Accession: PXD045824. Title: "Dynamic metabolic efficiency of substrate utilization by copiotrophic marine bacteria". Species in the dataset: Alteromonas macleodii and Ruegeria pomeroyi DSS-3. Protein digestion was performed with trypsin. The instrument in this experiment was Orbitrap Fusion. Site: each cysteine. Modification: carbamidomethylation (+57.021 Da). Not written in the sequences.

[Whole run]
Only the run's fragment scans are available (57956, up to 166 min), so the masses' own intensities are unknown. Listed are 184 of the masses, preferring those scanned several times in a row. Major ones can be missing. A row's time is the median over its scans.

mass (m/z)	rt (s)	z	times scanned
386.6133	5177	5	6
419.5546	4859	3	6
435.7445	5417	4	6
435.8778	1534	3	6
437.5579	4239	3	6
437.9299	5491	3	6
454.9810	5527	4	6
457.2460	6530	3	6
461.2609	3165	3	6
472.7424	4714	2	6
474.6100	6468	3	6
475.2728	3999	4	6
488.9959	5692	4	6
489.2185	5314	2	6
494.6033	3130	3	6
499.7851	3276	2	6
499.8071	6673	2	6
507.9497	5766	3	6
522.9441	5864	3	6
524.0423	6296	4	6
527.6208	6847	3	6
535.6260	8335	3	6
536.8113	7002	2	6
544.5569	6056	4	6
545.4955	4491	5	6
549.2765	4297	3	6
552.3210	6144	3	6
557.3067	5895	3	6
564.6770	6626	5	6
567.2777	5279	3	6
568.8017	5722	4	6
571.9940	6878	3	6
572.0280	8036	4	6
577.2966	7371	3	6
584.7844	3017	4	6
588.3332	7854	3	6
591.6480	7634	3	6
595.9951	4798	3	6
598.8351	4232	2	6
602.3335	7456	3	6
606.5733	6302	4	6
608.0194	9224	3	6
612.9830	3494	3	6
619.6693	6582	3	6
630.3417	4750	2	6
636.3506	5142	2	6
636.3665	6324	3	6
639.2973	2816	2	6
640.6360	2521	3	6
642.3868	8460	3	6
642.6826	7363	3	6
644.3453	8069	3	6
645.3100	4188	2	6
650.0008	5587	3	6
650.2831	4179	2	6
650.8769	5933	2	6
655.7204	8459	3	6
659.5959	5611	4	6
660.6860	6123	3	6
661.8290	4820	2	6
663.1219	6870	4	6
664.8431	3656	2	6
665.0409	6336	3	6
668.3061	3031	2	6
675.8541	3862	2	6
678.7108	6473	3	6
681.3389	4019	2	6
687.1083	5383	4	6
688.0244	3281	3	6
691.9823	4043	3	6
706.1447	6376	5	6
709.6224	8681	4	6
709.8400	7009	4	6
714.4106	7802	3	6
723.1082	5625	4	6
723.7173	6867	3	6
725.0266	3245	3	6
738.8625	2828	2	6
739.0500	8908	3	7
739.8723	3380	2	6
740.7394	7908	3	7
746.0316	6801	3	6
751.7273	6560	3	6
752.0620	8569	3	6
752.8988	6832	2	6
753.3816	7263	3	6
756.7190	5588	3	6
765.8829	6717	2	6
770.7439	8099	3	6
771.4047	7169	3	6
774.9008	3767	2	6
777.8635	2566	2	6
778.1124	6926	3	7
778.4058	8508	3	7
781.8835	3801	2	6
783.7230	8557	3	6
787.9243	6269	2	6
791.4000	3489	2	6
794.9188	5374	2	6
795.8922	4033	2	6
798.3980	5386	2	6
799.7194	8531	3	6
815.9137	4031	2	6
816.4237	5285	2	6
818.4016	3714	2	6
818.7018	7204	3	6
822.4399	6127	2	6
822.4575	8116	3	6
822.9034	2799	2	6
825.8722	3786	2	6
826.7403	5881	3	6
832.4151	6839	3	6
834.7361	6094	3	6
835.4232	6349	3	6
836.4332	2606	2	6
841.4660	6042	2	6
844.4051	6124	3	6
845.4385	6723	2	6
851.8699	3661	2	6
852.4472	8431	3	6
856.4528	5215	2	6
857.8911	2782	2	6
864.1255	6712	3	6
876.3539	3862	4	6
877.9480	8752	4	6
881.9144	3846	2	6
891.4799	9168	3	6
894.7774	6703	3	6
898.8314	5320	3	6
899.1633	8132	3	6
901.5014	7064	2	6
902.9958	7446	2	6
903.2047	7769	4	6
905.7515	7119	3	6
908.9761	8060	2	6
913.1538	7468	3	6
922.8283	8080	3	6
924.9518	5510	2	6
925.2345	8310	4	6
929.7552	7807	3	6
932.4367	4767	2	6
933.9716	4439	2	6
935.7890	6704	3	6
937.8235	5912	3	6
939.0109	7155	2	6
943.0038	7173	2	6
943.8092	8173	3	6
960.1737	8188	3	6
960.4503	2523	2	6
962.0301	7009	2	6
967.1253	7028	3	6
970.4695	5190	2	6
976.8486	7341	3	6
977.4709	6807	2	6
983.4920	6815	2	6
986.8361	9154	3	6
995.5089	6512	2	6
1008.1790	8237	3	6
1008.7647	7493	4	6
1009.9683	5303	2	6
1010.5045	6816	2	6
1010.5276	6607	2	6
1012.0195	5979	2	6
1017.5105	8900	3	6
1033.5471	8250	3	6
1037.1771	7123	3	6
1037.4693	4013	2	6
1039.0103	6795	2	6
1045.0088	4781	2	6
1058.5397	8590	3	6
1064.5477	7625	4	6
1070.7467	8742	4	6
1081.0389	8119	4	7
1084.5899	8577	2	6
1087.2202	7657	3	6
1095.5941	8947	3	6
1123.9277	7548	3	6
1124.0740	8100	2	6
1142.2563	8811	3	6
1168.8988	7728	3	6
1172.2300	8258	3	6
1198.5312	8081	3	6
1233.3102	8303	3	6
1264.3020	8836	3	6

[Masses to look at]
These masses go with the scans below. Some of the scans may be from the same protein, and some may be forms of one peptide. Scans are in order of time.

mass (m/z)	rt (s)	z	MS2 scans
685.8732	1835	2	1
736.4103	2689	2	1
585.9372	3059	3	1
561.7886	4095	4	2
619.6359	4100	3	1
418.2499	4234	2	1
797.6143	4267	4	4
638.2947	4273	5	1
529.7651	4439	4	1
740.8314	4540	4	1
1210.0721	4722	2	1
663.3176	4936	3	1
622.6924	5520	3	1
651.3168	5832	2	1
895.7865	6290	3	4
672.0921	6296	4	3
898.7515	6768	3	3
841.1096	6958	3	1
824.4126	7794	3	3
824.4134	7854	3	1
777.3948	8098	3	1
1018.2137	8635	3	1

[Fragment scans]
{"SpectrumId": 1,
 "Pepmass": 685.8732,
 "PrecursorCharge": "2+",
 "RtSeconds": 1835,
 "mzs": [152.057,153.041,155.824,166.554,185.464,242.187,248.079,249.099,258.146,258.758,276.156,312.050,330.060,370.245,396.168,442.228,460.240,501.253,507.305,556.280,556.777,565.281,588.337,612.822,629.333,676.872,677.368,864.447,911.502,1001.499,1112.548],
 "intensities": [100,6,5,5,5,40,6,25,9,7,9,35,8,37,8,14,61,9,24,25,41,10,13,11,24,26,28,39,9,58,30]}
Assigned peaks: 242.187 b2+, 258.146 y2-H2O+, 276.156 y2+, 370.245 b3+, 442.228 y4-H2O+, 460.240 y4+, 501.253 y8++, 507.305 b4+, 556.280 y9-H2O++, 556.777 y9-NH3++, 565.281 y9++, 588.337 y5+, 612.822 b10++, 629.333 y10++, 676.872 precursor-H2O++, 677.368 precursor-NH3++, 864.447 y7+, 911.502 b7+, 1001.499 y8+, 1112.548 y9-NH3+
Proposed peptide: LKQHFEKPSEK
Assignment confidence: very high, 99%

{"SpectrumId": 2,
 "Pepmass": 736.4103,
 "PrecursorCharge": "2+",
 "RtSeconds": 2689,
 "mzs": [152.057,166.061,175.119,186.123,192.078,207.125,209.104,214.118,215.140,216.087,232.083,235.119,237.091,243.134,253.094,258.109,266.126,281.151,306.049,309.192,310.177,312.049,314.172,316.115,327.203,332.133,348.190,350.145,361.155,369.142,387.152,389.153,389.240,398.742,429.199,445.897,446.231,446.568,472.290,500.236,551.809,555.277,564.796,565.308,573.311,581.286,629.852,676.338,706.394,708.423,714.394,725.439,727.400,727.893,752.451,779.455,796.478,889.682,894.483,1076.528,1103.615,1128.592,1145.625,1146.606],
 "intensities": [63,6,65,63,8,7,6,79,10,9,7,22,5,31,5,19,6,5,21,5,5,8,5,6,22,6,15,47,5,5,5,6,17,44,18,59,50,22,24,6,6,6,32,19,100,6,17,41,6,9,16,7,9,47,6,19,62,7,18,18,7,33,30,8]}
Assigned peaks: 175.119 y1+, 186.123 a2+, 207.125 int PH-CO, 214.118 b2+, 235.119 int PH, 253.094 int HD, 309.192 b3-H2O+, 310.177 b3-NH3+, 327.203 b3+, 350.145 int PHD, 398.742 y7++, 472.290 y4+, 564.796 y10-NH3++, 573.311 y10++, 629.852 y11++, 676.338 b6+, 725.439 y6+, 727.400 precursor-H2O++, 727.893 precursor-NH3++, 779.455 y7-NH3+, 796.478 y7+, 894.483 y8-NH3+, 1128.592 y10-NH3+, 1145.625 y10+
Proposed peptide: NVLPHDAPRPVTR
Assignment confidence: very high, 99%

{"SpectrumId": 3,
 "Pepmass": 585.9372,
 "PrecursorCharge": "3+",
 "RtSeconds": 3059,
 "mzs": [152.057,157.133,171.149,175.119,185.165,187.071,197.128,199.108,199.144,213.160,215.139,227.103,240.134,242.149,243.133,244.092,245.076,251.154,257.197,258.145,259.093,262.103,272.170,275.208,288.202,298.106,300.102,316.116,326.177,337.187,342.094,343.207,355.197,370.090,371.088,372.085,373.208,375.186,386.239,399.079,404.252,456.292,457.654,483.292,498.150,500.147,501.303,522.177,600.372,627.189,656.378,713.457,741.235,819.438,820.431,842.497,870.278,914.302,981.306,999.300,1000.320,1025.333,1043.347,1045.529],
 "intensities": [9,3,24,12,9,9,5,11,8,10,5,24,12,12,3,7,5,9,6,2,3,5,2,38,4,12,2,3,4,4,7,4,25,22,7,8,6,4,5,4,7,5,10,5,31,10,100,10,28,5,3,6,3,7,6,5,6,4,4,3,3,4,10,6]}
Assigned peaks: none
Proposed peptide: unknown
Seems to contain ions of: GAPAENHHVGPSHPEYAELPAR (4+, m/z 584.78): 175.119 y1+, 343.207 y3+, 456.292 y4+, 656.378 y6+, 819.438 y7+, 1045.529 y9+

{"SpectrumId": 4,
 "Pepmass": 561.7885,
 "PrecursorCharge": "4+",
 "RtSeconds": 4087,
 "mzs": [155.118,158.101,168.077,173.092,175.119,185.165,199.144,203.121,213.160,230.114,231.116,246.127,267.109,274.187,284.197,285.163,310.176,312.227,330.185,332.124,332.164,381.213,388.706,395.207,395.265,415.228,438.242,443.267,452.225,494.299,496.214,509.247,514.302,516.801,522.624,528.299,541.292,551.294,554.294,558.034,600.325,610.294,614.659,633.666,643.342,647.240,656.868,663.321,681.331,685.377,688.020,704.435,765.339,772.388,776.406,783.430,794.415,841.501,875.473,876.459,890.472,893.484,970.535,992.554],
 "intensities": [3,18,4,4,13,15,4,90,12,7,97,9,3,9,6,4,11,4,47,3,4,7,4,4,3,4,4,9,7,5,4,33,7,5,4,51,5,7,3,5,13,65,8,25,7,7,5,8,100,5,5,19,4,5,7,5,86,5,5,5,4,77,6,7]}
Assigned peaks: 310.176 y2+, 381.213 y3+, 438.242 y11+++, 443.267 b4+, 494.299 y4+, 514.302 b5+, 541.292 y9-NH3++, 600.325 y10++, 643.342 b6+, 656.868 y11++, 663.321 y17+++, 704.435 y6+, 772.388 b7+, 841.501 y7+, 970.535 y8+
Proposed peptide: KKADAEECLTQEHPLLAYK
Assignment confidence: high, 90%

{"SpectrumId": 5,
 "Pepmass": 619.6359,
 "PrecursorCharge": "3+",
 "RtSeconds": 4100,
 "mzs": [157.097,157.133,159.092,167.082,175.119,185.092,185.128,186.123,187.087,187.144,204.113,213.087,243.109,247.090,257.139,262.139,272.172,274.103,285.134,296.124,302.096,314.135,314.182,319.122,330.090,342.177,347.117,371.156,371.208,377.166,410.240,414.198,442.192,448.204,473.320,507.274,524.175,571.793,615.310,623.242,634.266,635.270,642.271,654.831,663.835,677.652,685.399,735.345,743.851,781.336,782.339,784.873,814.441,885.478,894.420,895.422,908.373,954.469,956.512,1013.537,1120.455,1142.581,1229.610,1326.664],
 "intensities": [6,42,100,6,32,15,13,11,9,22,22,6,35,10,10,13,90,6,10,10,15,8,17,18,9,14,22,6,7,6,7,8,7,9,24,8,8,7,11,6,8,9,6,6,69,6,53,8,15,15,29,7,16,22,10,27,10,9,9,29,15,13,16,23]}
Assigned peaks: 157.097 int PS-CO, 157.133 a2+, 159.092 imm(W), 167.082 int PS-H2O, 175.119 y1+, 185.092 int PS, 185.128 b2+, 213.087 int PD, 274.103 int SEG, 296.124 int PSE-H2O, 314.135 int PSE, 319.122 int WC-CO, 347.117 int WC, 371.156 int PSEG, 371.208 b3+, 442.192 int PSEGA, 473.320 y4+, 507.274 y10++, 571.793 y11++, 615.310 y12++, 654.831 y13-H2O++, 663.835 y13++, 685.399 y6+, 735.345 y14-NH3++, 743.851 y14++, 814.441 y7+, 885.478 y8+, 956.512 y9+, 1013.537 y10+, 1142.581 y11+, 1229.610 y12+, 1326.664 y13+
Proposed peptide: AIWCPSEGAAEPDKVAR
Assignment confidence: very high, 99%
Probably mixed in: GANVIFADADDK (2+, m/z 618.30): 243.109 b3+, 262.139 y2+, 342.177 b4+, 377.166 y3+, 448.204 y4+, 634.266 y6+, 781.336 y7+, 894.420 y8+

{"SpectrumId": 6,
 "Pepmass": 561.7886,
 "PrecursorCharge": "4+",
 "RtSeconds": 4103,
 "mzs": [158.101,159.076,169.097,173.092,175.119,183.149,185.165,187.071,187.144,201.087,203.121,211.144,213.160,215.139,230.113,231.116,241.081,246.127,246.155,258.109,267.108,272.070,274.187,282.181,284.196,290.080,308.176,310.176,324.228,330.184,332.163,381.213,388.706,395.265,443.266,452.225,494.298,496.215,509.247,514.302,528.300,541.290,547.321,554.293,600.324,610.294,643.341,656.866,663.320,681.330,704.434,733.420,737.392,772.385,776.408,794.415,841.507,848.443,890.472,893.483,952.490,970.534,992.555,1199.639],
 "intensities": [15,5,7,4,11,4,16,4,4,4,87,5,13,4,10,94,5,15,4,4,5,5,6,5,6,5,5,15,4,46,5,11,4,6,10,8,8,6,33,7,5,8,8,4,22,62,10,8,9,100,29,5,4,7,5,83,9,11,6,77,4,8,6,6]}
Same precursor as scan 4 and at about the same time. The peaks in common include that scan's y2+, y3+, y4+, y6+, y8+, y10++, y11++ and y17+++.
Assigned peaks: 310.176 y2+, 381.213 y3+, 443.266 b4+, 494.298 y4+, 514.302 b5+, 541.290 y9-NH3++, 600.324 y10++, 643.341 b6+, 656.866 y11++, 663.320 y17+++, 704.434 y6+, 772.385 b7+, 970.534 y8+, 1199.639 y10+
Proposed peptide: KKADAEECLTQEHPLLAYK
Assignment confidence: very high, 99%

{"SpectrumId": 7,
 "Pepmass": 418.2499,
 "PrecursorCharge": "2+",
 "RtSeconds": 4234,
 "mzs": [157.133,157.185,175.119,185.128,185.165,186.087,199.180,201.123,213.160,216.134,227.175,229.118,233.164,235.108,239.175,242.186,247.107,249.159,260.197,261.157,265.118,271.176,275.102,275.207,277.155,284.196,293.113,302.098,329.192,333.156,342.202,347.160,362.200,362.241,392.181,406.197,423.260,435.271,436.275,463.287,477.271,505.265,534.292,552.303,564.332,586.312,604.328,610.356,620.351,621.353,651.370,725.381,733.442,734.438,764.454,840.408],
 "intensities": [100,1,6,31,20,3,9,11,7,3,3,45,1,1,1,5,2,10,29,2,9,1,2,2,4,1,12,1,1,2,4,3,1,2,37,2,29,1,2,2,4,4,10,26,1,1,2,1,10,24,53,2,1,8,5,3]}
Assigned peaks: 157.133 a2+, 185.128 b2+, 185.165 int LV-CO, 201.123 int VE-CO, 213.160 int LV, 229.118 int VE, 242.186 y2-H2O+, 249.159 int YL-CO, 260.197 y2+, 265.118 int EY-CO, 275.102 int EY-H2O, 277.155 int YL, 284.196 b3+, 293.113 int EY, 342.202 int LVE, 392.181 int VEY, 406.197 int EYL, 423.260 y3+, 505.265 int LVEY, 534.292 y4-H2O+, 552.303 y4+, 651.370 y5+, 764.454 y6+
Proposed peptide: ALVEYLK
Assignment confidence: very high, 99%
Probably mixed in: IILADDFTSKK (3+, m/z 417.57): 227.175 b2+, 275.207 y2+, 362.241 y3+, 463.287 y4+, 610.356 y5+, 725.381 y6+, 840.408 y7+

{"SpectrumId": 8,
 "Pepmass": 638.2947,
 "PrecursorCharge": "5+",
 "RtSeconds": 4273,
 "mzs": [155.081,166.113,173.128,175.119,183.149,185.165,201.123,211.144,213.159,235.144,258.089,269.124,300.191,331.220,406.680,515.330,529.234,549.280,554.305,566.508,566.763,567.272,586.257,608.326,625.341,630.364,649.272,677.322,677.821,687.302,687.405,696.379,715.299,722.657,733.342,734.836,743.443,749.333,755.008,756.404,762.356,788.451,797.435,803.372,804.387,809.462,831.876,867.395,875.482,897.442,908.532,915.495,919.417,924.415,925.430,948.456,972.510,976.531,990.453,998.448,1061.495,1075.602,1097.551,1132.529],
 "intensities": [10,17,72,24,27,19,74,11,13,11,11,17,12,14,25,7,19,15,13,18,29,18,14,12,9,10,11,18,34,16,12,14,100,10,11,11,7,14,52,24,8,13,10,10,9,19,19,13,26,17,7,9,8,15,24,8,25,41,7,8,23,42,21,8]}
Assigned peaks: 166.113 y2++, 175.119 y1+, 269.124 int PGN, 331.220 y2+, 406.680 b8++, 529.234 b5+, 586.257 b6+, 677.322 y12++, 687.302 y5-NH3+, 715.299 b7+, 722.657 y20+++, 734.836 y13++, 755.008 y21+++, 803.372 y14++, 831.876 y15++, 867.395 y16++, 897.442 a9+, 924.415 y17++, 925.430 b9+, 1061.495 b11-H2O+
Proposed peptide: ARGEDGEPIPGNFNAGHDYGTAGLSEEDRR
Assignment confidence: very high, 99%
Probably mixed in: TVVTSTGALELGK (2+, m/z 638.36): 201.123 b2+, 300.191 b3+, 687.405 y7+, 788.451 y8+, 875.482 y9+, 976.531 y10+, 1075.602 y11+

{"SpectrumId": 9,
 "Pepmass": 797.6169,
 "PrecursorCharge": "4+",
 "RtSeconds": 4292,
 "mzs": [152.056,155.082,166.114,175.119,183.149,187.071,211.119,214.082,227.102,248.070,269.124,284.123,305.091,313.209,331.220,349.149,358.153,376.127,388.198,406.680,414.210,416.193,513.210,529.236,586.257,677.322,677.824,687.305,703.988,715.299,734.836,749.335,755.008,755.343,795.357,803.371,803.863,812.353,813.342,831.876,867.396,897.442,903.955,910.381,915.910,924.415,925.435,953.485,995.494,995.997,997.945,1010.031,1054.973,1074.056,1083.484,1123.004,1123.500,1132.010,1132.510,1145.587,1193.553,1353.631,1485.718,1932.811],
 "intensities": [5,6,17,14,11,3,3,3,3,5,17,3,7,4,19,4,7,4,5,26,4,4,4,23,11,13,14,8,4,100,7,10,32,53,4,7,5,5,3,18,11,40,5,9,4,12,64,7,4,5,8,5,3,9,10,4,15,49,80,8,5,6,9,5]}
The same neutral mass as scan 8, in a different charge state and at about the same time. Shared peaks include that scan's y2++, y12++, y13++, y14++, y15++, y16++, y17++ and y21+++.
Assigned peaks: 155.082 int PG, 166.114 y2++, 175.119 y1+, 187.071 int GE, 211.119 b2-NH3+, 227.102 int EP, 269.124 int PGN, 284.123 int GEP, 313.209 y2-H2O+, 331.220 y2+, 349.149 b7-H2O++, 358.153 b7++, 406.680 b8++, 414.210 b4+, 416.193 int PGNF, 529.236 b5+, 586.257 b6+, 677.322 y12++, 677.824 y12++ 13C, 687.305 y5-NH3+, 715.299 b7+, 734.836 y13++, 755.008 y21+++, 755.343 y21+++ 13C, 803.371 y14++, 812.353 b8+, 831.876 y15++, 867.396 y16++, 897.442 a9+, 915.910 y17-NH3++, 924.415 y17++, 925.435 b9+, 997.945 y18++, 1054.973 y19++, 1083.484 y20++, 1123.004 y21-H2O++, 1123.500 y21-NH3++, 1132.010 y21++, 1132.510 y21++ 13C, 1193.553 b12+, 1353.631 y12+
Proposed peptide: ARGEDGEPIPGNFNAGHDYGTAGLSEEDRR
Assignment confidence: very high, 99%

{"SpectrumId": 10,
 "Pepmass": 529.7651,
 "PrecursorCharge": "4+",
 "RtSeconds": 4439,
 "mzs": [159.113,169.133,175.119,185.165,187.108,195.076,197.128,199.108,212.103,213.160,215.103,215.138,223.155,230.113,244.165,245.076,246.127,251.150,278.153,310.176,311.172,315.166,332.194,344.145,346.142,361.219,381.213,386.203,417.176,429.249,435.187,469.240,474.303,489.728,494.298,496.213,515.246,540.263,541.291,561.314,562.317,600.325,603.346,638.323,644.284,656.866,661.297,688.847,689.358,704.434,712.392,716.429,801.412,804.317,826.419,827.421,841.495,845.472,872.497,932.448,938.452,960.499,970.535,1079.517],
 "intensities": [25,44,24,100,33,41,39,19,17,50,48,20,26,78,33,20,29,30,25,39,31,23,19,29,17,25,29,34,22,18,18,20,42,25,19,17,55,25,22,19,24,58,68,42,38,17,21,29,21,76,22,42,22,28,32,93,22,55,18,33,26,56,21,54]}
Against scan 4, this peptide measures about 128.09 Da lighter. Shared peaks include that scan's y2+, y3+, y4+, y6+, y7+, y8+, y10++ and y11++. Shifted by that mass: that scan's b4+ to 315.166 (b3+ here), b5+ to 386.203 (b4+ here), b6+ to 515.246 (b5+ here), b7+ to 644.284 (b6+ here).
Assigned peaks: 310.176 y2+, 315.166 b3+, 381.213 y3+, 386.203 b4+, 494.298 y4+, 496.213 int TQEH, 515.246 b5+, 541.291 y9-NH3++, 600.325 y10++, 644.284 b6+, 656.866 y11++, 704.434 y6+, 804.317 b7+, 841.495 y7+, 970.535 y8+
Proposed peptide: KADAEECLTQEHPLLAYK
Assignment confidence: very high, 99%

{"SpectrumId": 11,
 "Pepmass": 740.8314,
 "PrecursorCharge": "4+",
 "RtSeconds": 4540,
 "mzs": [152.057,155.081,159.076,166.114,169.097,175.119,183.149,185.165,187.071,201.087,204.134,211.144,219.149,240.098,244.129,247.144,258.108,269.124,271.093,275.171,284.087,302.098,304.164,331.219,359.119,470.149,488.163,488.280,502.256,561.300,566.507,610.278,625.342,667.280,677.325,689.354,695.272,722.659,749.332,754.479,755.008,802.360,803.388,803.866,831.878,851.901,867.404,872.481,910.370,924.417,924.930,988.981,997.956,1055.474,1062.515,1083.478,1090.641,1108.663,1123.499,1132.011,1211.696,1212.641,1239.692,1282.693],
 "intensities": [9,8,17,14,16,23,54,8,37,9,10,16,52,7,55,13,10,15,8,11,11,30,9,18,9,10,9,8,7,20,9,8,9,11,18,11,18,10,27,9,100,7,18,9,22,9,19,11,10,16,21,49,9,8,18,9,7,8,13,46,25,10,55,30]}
Against scan 8, the neutral mass is about 227.14 Da lighter. Recurring here: that scan's y1+, y2+, y2++, y12++, y15++, y17++, y20+++ and y21+++. Shifted by that mass: scan 8's b5+ to 302.098 (b3+ here), b6+ to 359.119 (b4+ here), b7+ to 488.163 (b5+ here).
Assigned peaks: 159.076 a2+, 166.114 y2++, 175.119 y1+, 187.071 b2+, 269.124 int PGN, 284.087 b3-H2O+, 302.098 b3+, 331.219 y2+, 359.119 b4+, 470.149 b5-H2O+, 488.163 b5+, 677.325 y12++, 722.659 y20+++, 755.008 y21+++, 831.878 y15++, 924.417 y17++, 997.956 y18++, 1083.478 y20++, 1123.499 y21-NH3++, 1132.011 y21++
Proposed peptide: GEDGEPIPGNFNAGHDYGTAGLSEEDRR
Assignment confidence: high, 90%
Probably mixed in: VFGADDQAHPAVNYLHNVAGK (3+, m/z 741.70): 204.134 y2+, 247.144 b2+, 275.171 y3+, 304.164 b3+, 488.280 y5+, 625.342 y6+, 1282.693 y12+

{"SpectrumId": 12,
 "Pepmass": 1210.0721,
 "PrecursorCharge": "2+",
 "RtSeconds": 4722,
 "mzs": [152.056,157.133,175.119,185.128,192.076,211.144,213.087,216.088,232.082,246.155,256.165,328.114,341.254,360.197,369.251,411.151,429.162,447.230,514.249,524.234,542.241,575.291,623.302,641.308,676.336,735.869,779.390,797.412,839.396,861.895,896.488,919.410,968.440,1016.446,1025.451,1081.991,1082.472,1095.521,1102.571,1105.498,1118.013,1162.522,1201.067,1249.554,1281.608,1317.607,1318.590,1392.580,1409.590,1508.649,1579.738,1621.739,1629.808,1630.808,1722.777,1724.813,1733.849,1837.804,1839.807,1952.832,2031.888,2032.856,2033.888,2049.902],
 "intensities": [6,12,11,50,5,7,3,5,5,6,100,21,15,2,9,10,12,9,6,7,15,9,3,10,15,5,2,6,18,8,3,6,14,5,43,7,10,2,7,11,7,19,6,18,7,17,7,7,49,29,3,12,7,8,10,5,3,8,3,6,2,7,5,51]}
Assigned peaks: 157.133 a2+, 175.119 y1+, 185.128 b2+, 211.144 int LP, 213.087 int PD, 246.155 y2+, 256.165 b3+, 328.114 int PDD, 341.254 a4+, 360.197 y3+, 369.251 b4+, 429.162 int PDDT, 447.230 y4+, 542.241 int PDDTL, 575.291 y5+, 641.308 int PDDTLV, 676.336 y6+, 779.390 b8-H2O+, 797.412 b8+, 839.396 y7+, 861.895 y15++, 919.410 y16++, 968.440 y8+, 1016.446 y18-H2O++, 1025.451 y18++, 1081.991 y19++, 1105.498 y9+, 1162.522 y10+, 1201.067 precursor-NH3++, 1249.554 y11+, 1409.590 y12+, 1508.649 y13+, 1579.738 b15+, 1621.739 y14+, 1722.777 y15+, 1837.804 y16+, 1952.832 y17+, 2031.888 y18-H2O+, 2032.856 y18-NH3+, 2049.902 y18+
Proposed peptide: LAALPDDTLVCSGHEYTQSNAR at M+1
Assignment confidence: high, 90%

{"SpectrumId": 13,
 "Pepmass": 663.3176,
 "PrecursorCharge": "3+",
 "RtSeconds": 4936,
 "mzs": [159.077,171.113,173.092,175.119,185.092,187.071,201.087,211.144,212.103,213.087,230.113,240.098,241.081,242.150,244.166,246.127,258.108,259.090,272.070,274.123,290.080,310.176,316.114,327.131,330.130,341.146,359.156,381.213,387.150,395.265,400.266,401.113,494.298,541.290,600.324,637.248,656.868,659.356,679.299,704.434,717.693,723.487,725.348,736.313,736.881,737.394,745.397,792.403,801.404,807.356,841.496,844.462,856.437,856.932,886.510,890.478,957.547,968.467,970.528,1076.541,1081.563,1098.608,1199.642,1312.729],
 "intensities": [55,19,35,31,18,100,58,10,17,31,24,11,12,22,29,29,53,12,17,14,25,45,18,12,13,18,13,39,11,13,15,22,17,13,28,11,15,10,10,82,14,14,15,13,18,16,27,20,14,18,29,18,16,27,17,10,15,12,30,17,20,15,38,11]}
Relative to scan 10, the neutral mass is about 128.10 Da lighter. Shared peaks include that scan's y2+, y3+, y4+, y6+, y7+, y8+, y10++ and y11++. Moved by the same mass: that scan's b3+ to 187.071 (b2+ here), b4+ to 258.108 (b3+ here), b5+ to 387.150 (b4+ here).
Assigned peaks: 159.077 a2+, 173.092 int AE-CO, 187.071 b2+, 201.087 int AE, 211.144 int PL, 230.113 a3+, 240.098 b3-H2O+, 246.127 int CL-CO, 258.108 b3+, 272.070 int EC-H2O, 274.123 int CL, 290.080 int EC, 310.176 y2+, 316.114 int DAE, 330.130 int AEE, 359.156 a4+, 381.213 y3+, 387.150 b4+, 395.265 int PLLA, 494.298 y4+, 541.290 y9-NH3++, 600.324 y10++, 656.868 y11++, 704.434 y6+, 736.881 y12++, 792.403 y13-H2O++, 801.404 y13++, 841.496 y7+, 970.528 y8+, 1081.563 y9-NH3+, 1199.642 y10+, 1312.729 y11+
Proposed peptide: ADAEECLTQEHPLLAYK
Assignment confidence: very high, 99%

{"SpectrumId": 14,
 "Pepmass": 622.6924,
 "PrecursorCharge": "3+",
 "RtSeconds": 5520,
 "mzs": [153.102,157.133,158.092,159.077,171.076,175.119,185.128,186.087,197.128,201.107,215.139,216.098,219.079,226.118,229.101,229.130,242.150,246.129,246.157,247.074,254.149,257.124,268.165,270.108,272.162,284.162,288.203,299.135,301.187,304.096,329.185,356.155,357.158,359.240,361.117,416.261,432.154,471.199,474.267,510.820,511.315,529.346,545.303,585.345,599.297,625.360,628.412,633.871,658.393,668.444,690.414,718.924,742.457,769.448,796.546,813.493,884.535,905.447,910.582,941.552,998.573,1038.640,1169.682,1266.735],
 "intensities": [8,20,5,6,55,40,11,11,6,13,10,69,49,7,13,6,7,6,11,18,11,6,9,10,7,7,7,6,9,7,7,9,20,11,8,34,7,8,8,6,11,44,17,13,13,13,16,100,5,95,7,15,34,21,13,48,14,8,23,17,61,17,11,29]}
Assigned peaks: 157.133 int AL-CO, 158.092 y1-NH3+, 159.077 int TG, 175.119 y1+, 185.128 int AL, 197.128 int LT-H2O, 201.107 int PM-CO, 215.139 int LT, 216.098 b3+, 229.101 int PM, 242.150 int GAL, 254.149 int LTG-H2O, 268.165 int GLP, 272.162 int LTG, 288.203 y2+, 301.187 a4+, 329.185 b4+, 357.158 int PMQ, 471.199 int PMQN, 511.315 y9-NH3++, 585.345 y10++, 599.297 int PMQNK, 625.360 y11-NH3++, 633.871 y11++, 668.444 y6+, 690.414 y12++, 718.924 y13++, 769.448 y14++, 796.546 y7+, 910.582 y8+, 1038.640 y9+, 1169.682 y10+, 1266.735 y11+
Proposed peptide: SGALTGLPMQNKPGLILR
Assignment confidence: very high, 99%

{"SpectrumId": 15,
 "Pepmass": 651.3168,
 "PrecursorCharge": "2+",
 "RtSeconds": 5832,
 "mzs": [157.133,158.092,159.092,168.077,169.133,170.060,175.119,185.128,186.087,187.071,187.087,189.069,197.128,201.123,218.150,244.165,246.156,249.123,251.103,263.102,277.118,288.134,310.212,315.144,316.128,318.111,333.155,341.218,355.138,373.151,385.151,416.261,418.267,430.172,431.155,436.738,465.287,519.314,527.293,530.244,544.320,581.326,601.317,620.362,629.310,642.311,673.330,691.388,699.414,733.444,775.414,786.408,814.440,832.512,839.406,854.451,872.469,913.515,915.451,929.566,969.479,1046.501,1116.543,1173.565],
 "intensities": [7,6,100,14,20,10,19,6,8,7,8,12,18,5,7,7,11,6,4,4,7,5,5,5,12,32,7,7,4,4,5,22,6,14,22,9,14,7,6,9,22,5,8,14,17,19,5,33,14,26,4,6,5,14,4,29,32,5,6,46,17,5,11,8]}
Assigned peaks: 158.092 a2+, 168.077 b2-H2O+, 175.119 y1+, 186.087 b2+, 246.156 y2+, 315.144 b3-H2O+, 316.128 b3-NH3+, 333.155 b3+, 416.261 y4+, 430.172 b4-H2O+, 431.155 b4-NH3+, 527.293 y5-NH3+, 544.320 y5+, 642.311 precursor-H2O++, 691.388 y6+, 854.451 y7+, 969.479 y8+, 1116.543 y9+, 1173.565 y10+
Proposed peptide: QGFDYFQGIAR
Assignment confidence: very high, 99%
Probably mixed in: ADWPVLTTSIAK (2+, m/z 651.36): 187.071 b2+, 218.150 y2+, 373.151 b3+, 418.267 y4+, 519.314 y5+, 620.362 y6+, 733.444 y7+, 832.512 y8+, 929.566 y9+

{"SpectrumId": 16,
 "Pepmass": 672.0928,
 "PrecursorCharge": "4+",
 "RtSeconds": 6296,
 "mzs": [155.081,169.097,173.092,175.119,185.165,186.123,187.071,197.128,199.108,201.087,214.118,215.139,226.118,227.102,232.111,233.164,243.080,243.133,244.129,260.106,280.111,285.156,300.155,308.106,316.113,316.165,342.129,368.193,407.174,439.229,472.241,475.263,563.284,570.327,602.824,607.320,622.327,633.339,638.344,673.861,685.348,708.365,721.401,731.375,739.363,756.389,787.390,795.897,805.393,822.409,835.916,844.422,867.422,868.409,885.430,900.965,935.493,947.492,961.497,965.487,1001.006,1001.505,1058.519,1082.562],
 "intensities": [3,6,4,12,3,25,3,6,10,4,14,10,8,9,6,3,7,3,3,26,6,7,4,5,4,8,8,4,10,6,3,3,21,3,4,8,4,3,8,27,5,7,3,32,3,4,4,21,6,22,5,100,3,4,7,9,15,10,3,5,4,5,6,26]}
Assigned peaks: 155.081 int AT-H2O, 173.092 int AT, 175.119 y1+, 186.123 a2+, 187.071 int DA, 199.108 int PE-CO, 201.087 int AE, 214.118 b2+, 215.139 int EL-CO, 226.118 int ATA-H2O, 227.102 int PE, 243.133 int EL, 244.129 int ATA, 285.156 b3+, 300.155 int ALD, 316.113 int DAE, 342.129 int PED, 368.193 b4-H2O+, 439.229 b5-H2O+, 475.263 y5+, 563.284 y16+++, 570.327 b6+, 602.824 y11++, 622.327 y6+, 638.344 y12++, 673.861 y13++, 685.348 b7+, 721.401 y7+, 731.375 y14++, 739.363 b8-NH3+, 756.389 b8+, 787.390 y15-NH3++, 795.897 y15++, 835.916 y16-NH3++, 844.422 y16++, 867.422 b9-H2O+, 868.409 b9-NH3+, 885.430 b9+, 900.965 y17++, 947.492 y9+, 965.487 y18++, 1001.006 y19++, 1001.505 y19++ 13C, 1058.519 y20++
Proposed peptide: NVATALDAELPEDAATRPEVFGVGSR
Assignment confidence: very high, 99%

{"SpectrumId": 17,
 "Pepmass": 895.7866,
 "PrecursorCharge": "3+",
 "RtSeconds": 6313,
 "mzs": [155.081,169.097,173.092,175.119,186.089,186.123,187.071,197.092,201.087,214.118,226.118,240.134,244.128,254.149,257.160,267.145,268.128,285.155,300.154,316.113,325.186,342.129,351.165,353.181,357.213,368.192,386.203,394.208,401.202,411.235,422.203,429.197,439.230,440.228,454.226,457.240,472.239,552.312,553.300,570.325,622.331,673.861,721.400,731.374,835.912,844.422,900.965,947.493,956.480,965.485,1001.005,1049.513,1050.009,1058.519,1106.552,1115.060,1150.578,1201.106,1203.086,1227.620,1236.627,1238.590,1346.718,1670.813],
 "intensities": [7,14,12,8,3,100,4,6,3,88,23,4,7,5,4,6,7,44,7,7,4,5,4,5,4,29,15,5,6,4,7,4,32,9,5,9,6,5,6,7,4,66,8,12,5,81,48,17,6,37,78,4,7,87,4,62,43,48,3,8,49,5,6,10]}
The same neutral mass as scan 16, at another charge and at about the same time. The peaks in common include scan 16's y9+, y13++, y14++, y16++, y17++, y18++, y19++ and y20++.
Assigned peaks: 155.081 int AT-H2O, 173.092 int AT, 175.119 y1+, 186.123 a2+, 187.071 int DA, 197.092 b2-NH3+, 201.087 int AE, 214.118 b2+, 226.118 int ATA-H2O, 244.128 int ATA, 257.160 a3+, 267.145 b3-H2O+, 268.128 b3-NH3+, 285.155 b3+, 300.154 int ALD, 316.113 int DAE, 342.129 int PED, 357.213 int ATAL, 368.192 b4-H2O+, 386.203 b4+, 401.202 int TALD, 429.197 int LDAE, 439.230 b5-H2O+, 457.240 b5+, 553.300 b6-NH3+, 570.325 b6+, 622.331 y6+, 673.861 y13++, 721.400 y7+, 731.374 y14++, 835.912 y16-NH3++, 844.422 y16++, 900.965 y17++, 947.493 y9+, 956.480 y18-H2O++, 965.485 y18++, 1001.005 y19++, 1049.513 y20-H2O++, 1050.009 y20-NH3++, 1058.519 y20++, 1106.552 y21-NH3++, 1115.060 y21++, 1150.578 y22++, 1201.106 y23++, 1227.620 y24-H2O++, 1236.627 y24++, 1346.718 y13+, 1670.813 y16-NH3+
Proposed peptide: NVATALDAELPEDAATRPEVFGVGSR
Assignment confidence: very high, 99%

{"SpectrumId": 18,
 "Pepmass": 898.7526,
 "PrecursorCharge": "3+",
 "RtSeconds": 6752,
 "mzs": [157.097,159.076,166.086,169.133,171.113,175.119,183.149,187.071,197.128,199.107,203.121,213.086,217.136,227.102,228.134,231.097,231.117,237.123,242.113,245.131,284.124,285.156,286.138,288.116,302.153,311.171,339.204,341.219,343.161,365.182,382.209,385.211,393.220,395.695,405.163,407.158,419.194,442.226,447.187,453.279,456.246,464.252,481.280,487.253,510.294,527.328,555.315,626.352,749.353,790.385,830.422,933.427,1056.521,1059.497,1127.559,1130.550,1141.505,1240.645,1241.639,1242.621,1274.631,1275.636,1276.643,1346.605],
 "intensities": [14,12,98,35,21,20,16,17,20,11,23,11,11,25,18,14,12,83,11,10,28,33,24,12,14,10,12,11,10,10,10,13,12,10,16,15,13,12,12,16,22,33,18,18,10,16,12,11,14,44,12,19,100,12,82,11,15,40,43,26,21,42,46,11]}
Assigned peaks: none
Proposed peptide: no peptide assigned
Seems to contain ions of: VGLDGLIAPEAWQAQAR (2+, m/z 897.98): 157.097 b2+, 175.119 y1+, 385.211 b4+, 442.226 b5+, 555.315 b6+, 830.422 y7+, 1056.521 y9+, 1127.559 y10+, 1240.645 y11+

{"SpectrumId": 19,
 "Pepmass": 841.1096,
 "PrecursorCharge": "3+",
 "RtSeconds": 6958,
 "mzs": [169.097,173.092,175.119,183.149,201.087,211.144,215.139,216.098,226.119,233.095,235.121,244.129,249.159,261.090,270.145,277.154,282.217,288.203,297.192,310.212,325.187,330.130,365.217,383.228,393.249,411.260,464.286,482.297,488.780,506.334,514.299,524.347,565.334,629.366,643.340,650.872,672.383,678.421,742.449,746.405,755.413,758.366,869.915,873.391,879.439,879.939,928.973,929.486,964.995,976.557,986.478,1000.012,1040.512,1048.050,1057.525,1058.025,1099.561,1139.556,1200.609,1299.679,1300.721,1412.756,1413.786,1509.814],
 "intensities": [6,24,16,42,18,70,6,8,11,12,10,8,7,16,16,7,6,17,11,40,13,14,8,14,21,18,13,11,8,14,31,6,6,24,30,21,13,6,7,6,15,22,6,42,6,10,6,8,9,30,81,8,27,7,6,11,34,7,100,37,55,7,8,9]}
Assigned peaks: 233.095 a2+, 261.090 b2+, 488.780 y9++, 514.299 y5-H2O+, 629.366 y6+, 650.872 y13++, 742.449 y7+, 976.557 y9+, 1300.721 y13+
Proposed peptide: METNAGDLIYIPAGVPHLPINTGK
Assignment confidence: low, 60%

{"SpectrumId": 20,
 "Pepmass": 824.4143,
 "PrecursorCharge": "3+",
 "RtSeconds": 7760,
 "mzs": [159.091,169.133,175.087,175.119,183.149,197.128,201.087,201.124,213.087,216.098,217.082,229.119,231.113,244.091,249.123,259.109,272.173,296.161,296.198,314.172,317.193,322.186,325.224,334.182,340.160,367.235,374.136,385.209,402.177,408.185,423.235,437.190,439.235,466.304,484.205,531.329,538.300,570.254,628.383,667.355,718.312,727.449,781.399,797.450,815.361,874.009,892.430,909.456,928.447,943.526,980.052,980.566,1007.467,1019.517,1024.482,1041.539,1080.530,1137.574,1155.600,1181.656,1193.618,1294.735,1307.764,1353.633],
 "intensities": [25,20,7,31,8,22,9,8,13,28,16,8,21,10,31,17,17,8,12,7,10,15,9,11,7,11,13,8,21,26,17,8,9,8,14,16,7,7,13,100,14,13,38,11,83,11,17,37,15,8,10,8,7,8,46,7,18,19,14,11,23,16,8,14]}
Assigned peaks: 175.119 y1+, 249.123 a2+, 259.109 b2-H2O+, 322.186 y2+, 325.224 int PVK, 334.182 y5++, 340.160 int QNP, 374.136 b3-H2O+, 423.235 y3+, 570.254 b5-H2O+, 628.383 int PVKVGF, 667.355 y5+, 781.399 y6+, 892.430 y7-NH3+, 909.456 y7+, 1019.517 b9+, 1024.482 y8+, 1137.574 y9+, 1353.633 y11+
Proposed peptide: EFDPVKVGFVSELDQNPFTFR
Assignment confidence: very high, 99%

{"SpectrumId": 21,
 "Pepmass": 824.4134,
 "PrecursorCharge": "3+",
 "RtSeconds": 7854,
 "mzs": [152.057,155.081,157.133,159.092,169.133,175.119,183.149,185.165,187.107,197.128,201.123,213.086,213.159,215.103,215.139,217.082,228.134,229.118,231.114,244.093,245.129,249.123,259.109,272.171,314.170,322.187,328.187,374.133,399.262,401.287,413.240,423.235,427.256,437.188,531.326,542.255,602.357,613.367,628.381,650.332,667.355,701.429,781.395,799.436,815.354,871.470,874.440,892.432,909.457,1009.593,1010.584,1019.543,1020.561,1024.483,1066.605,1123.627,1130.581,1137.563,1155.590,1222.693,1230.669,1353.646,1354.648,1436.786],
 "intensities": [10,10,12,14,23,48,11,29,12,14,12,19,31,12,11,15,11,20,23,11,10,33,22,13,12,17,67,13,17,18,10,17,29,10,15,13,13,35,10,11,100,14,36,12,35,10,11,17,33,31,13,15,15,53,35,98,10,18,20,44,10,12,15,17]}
The same precursor as scan 20, but 2 min later. Shared peaks include that scan's y2+, y3+, y5+, y6+, y7+, y8+, y9+ and y11+.
Assigned peaks: 175.119 y1+, 249.123 a2+, 259.109 b2-H2O+, 322.187 y2+, 374.133 b3-H2O+, 423.235 y3+, 628.381 int PVKVGF, 650.332 y5-NH3+, 667.355 y5+, 781.395 y6+, 892.432 y7-NH3+, 909.457 y7+, 1024.483 y8+, 1137.563 y9+, 1353.646 y11+, 1354.648 y11+ 13C
Proposed peptide: EFDPVKVGFVSELDQNPFTFR
Assignment confidence: high, 90%
Probably mixed in: FVEAGKLDGAAAITEDALVASGLVR (3+, m/z 825.11): 531.326 y5+, 602.357 y6+, 701.429 y7+, 1130.581 b12+, 1230.669 y12+

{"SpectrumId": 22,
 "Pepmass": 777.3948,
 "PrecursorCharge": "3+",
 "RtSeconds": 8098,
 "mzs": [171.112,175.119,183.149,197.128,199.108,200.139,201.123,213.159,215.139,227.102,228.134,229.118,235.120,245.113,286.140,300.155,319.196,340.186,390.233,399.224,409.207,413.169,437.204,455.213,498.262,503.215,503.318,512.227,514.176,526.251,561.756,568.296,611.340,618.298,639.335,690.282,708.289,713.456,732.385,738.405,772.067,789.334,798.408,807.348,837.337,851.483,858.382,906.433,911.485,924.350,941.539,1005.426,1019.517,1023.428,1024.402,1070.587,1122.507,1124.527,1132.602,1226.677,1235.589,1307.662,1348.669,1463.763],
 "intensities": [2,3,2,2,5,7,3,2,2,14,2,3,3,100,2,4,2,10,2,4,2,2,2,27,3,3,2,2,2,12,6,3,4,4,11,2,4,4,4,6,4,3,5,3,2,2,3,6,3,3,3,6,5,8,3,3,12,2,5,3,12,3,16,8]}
Assigned peaks: 197.128 int VP, 201.123 int LD-CO, 213.159 int VL, 227.102 y2-H2O+, 229.118 int LD, 235.120 int PH, 245.113 y2+, 286.140 a3+, 300.155 int LDA, 340.186 int LPE, 399.224 int DALV, 455.213 int PELD, 503.215 b9-H2O++, 512.227 b9++, 526.251 int PELDA, 561.756 b10++, 618.298 b11++, 639.335 int PELDAL, 690.282 b6-H2O+, 708.289 b6+, 738.405 y7-H2O+, 837.337 b7+, 1005.426 b9-H2O+, 1023.428 b9+, 1122.507 b10+, 1235.589 b11+, 1348.669 b12+
Proposed peptide: TDPHEQESVVLLPELDALVPE
Assignment confidence: high, 90%

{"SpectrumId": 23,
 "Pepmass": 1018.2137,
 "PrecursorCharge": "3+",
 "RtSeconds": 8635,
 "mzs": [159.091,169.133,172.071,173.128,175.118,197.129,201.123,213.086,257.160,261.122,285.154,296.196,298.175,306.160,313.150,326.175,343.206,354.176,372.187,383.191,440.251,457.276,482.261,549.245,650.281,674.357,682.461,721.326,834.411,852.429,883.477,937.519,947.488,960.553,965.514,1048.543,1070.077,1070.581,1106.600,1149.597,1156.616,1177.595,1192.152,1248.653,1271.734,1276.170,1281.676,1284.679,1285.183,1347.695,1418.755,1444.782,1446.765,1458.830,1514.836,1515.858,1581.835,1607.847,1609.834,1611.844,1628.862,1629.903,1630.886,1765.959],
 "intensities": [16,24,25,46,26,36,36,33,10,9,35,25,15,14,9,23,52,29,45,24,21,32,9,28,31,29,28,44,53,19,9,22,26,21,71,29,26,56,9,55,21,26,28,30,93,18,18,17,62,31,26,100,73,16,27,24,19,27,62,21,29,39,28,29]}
Assigned peaks: 159.091 imm(W), 173.128 a2+, 175.118 y1+, 201.123 b2+, 285.154 int LNG, 298.175 int VPT, 343.206 y3+, 354.176 b4-H2O+, 372.187 b4+, 682.461 y6+, 883.477 y16++, 960.553 y8+, 1070.077 y19++, 1070.581 y19++ 13C, 1271.734 y11+, 1276.170 y23-NH3++, 1284.679 y23++, 1514.836 y14+, 1765.959 y16+
Proposed peptide: SLNGIWATAPYLHNGSVPTLYDLLLPAR
Assignment confidence: high, 90%
Probably mixed in: NRPELGGGALPDIGVYPVVTTLLATGGEMR (3+, m/z 1018.54): 306.160 y2+, 549.245 y5+, 721.326 y7+, 834.411 y8+, 852.429 b9+, 965.514 b10+, 1048.543 y10+, 1149.597 y11+, 1177.595 b12+, 1248.653 y12+, 1347.695 b14+, 1444.782 y14+, 1446.765 b15+, 1607.847 y15+, 1609.834 b16+

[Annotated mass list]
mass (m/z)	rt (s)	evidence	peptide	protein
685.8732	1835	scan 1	LKQHFEKPSEK	rpsU
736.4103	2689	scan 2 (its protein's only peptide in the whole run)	NVLPHDAPRPVTR	gtdA-1 (rests on one peptide)
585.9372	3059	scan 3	unassigned	-
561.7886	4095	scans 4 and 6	KKADAEECLTQEHPLLAYK	Cytochrome c domain-containing protein (Q5LLJ8)
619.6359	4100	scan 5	AIWCPSEGAAEPDKVAR	Fructosyl-amino acid oxidase, putative (Q5LTV9)
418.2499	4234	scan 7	ALVEYLK	Cytochrome c domain-containing protein (Q5LLJ8)
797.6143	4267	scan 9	ARGEDGEPIPGNFNAGHDYGTAGLSEEDRR	Cytochrome c domain-containing protein (Q5LLJ8)
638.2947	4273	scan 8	ARGEDGEPIPGNFNAGHDYGTAGLSEEDRR	Cytochrome c domain-containing protein (Q5LLJ8)
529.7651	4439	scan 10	KADAEECLTQEHPLLAYK	Cytochrome c domain-containing protein (Q5LLJ8)
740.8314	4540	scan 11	GEDGEPIPGNFNAGHDYGTAGLSEEDRR	Cytochrome c domain-containing protein (Q5LLJ8)
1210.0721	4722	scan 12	LAALPDDTLVCSGHEYTQSNAR at M+1	gloB
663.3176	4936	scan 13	ADAEECLTQEHPLLAYK	Cytochrome c domain-containing protein (Q5LLJ8)
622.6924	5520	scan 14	SGALTGLPMQNKPGLILR	Fructosyl-amino acid oxidase, putative (Q5LTV9)
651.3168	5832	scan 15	QGFDYFQGIAR	Cupin type-2 domain-containing protein (Q5LSI4)
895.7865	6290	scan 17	NVATALDAELPEDAATRPEVFGVGSR	Cytochrome c domain-containing protein (Q5LLJ8)
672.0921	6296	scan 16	NVATALDAELPEDAATRPEVFGVGSR	Cytochrome c domain-containing protein (Q5LLJ8)
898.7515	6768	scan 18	unassigned	-
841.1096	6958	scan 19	METNAGDLIYIPAGVPHLPINTGK (uncertain)	Cupin type-2 domain-containing protein (Q5LSI4), if the peptide is right
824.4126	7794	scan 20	EFDPVKVGFVSELDQNPFTFR	Cytochrome c domain-containing protein (Q5LLJ8)
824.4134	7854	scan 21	EFDPVKVGFVSELDQNPFTFR	Cytochrome c domain-containing protein (Q5LLJ8)
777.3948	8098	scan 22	TDPHEQESVVLLPELDALVPE	Cupin type-2 domain-containing protein (Q5LSI4)
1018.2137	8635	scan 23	SLNGIWATAPYLHNGSVPTLYDLLLPAR	Cytochrome c domain-containing protein (Q5LLJ8)

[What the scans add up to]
- Scans 4, 6, 7, 8, 9, 10, 11, 13, 16, 17, 20, 21 and 23: 9 peptides of Cytochrome c domain-containing protein (SPOA0039, Q5LLJ8). These scans cover residues 503-521, 524-551 and 554-637 of its 639 residues.
- Scans 5 and 14: 2 peptides of Fructosyl-amino acid oxidase, putative (SPO1303, Q5LTV9). These scans cover residues 131-147 and 199-216 of its 352 residues.
- Scans 15 and 22: 2 peptides of Cupin type-2 domain-containing protein (SPO1784, Q5LSI4). These scans cover residues 22-32 and 117-137 of its 137 residues. Scan 19 may belong here too.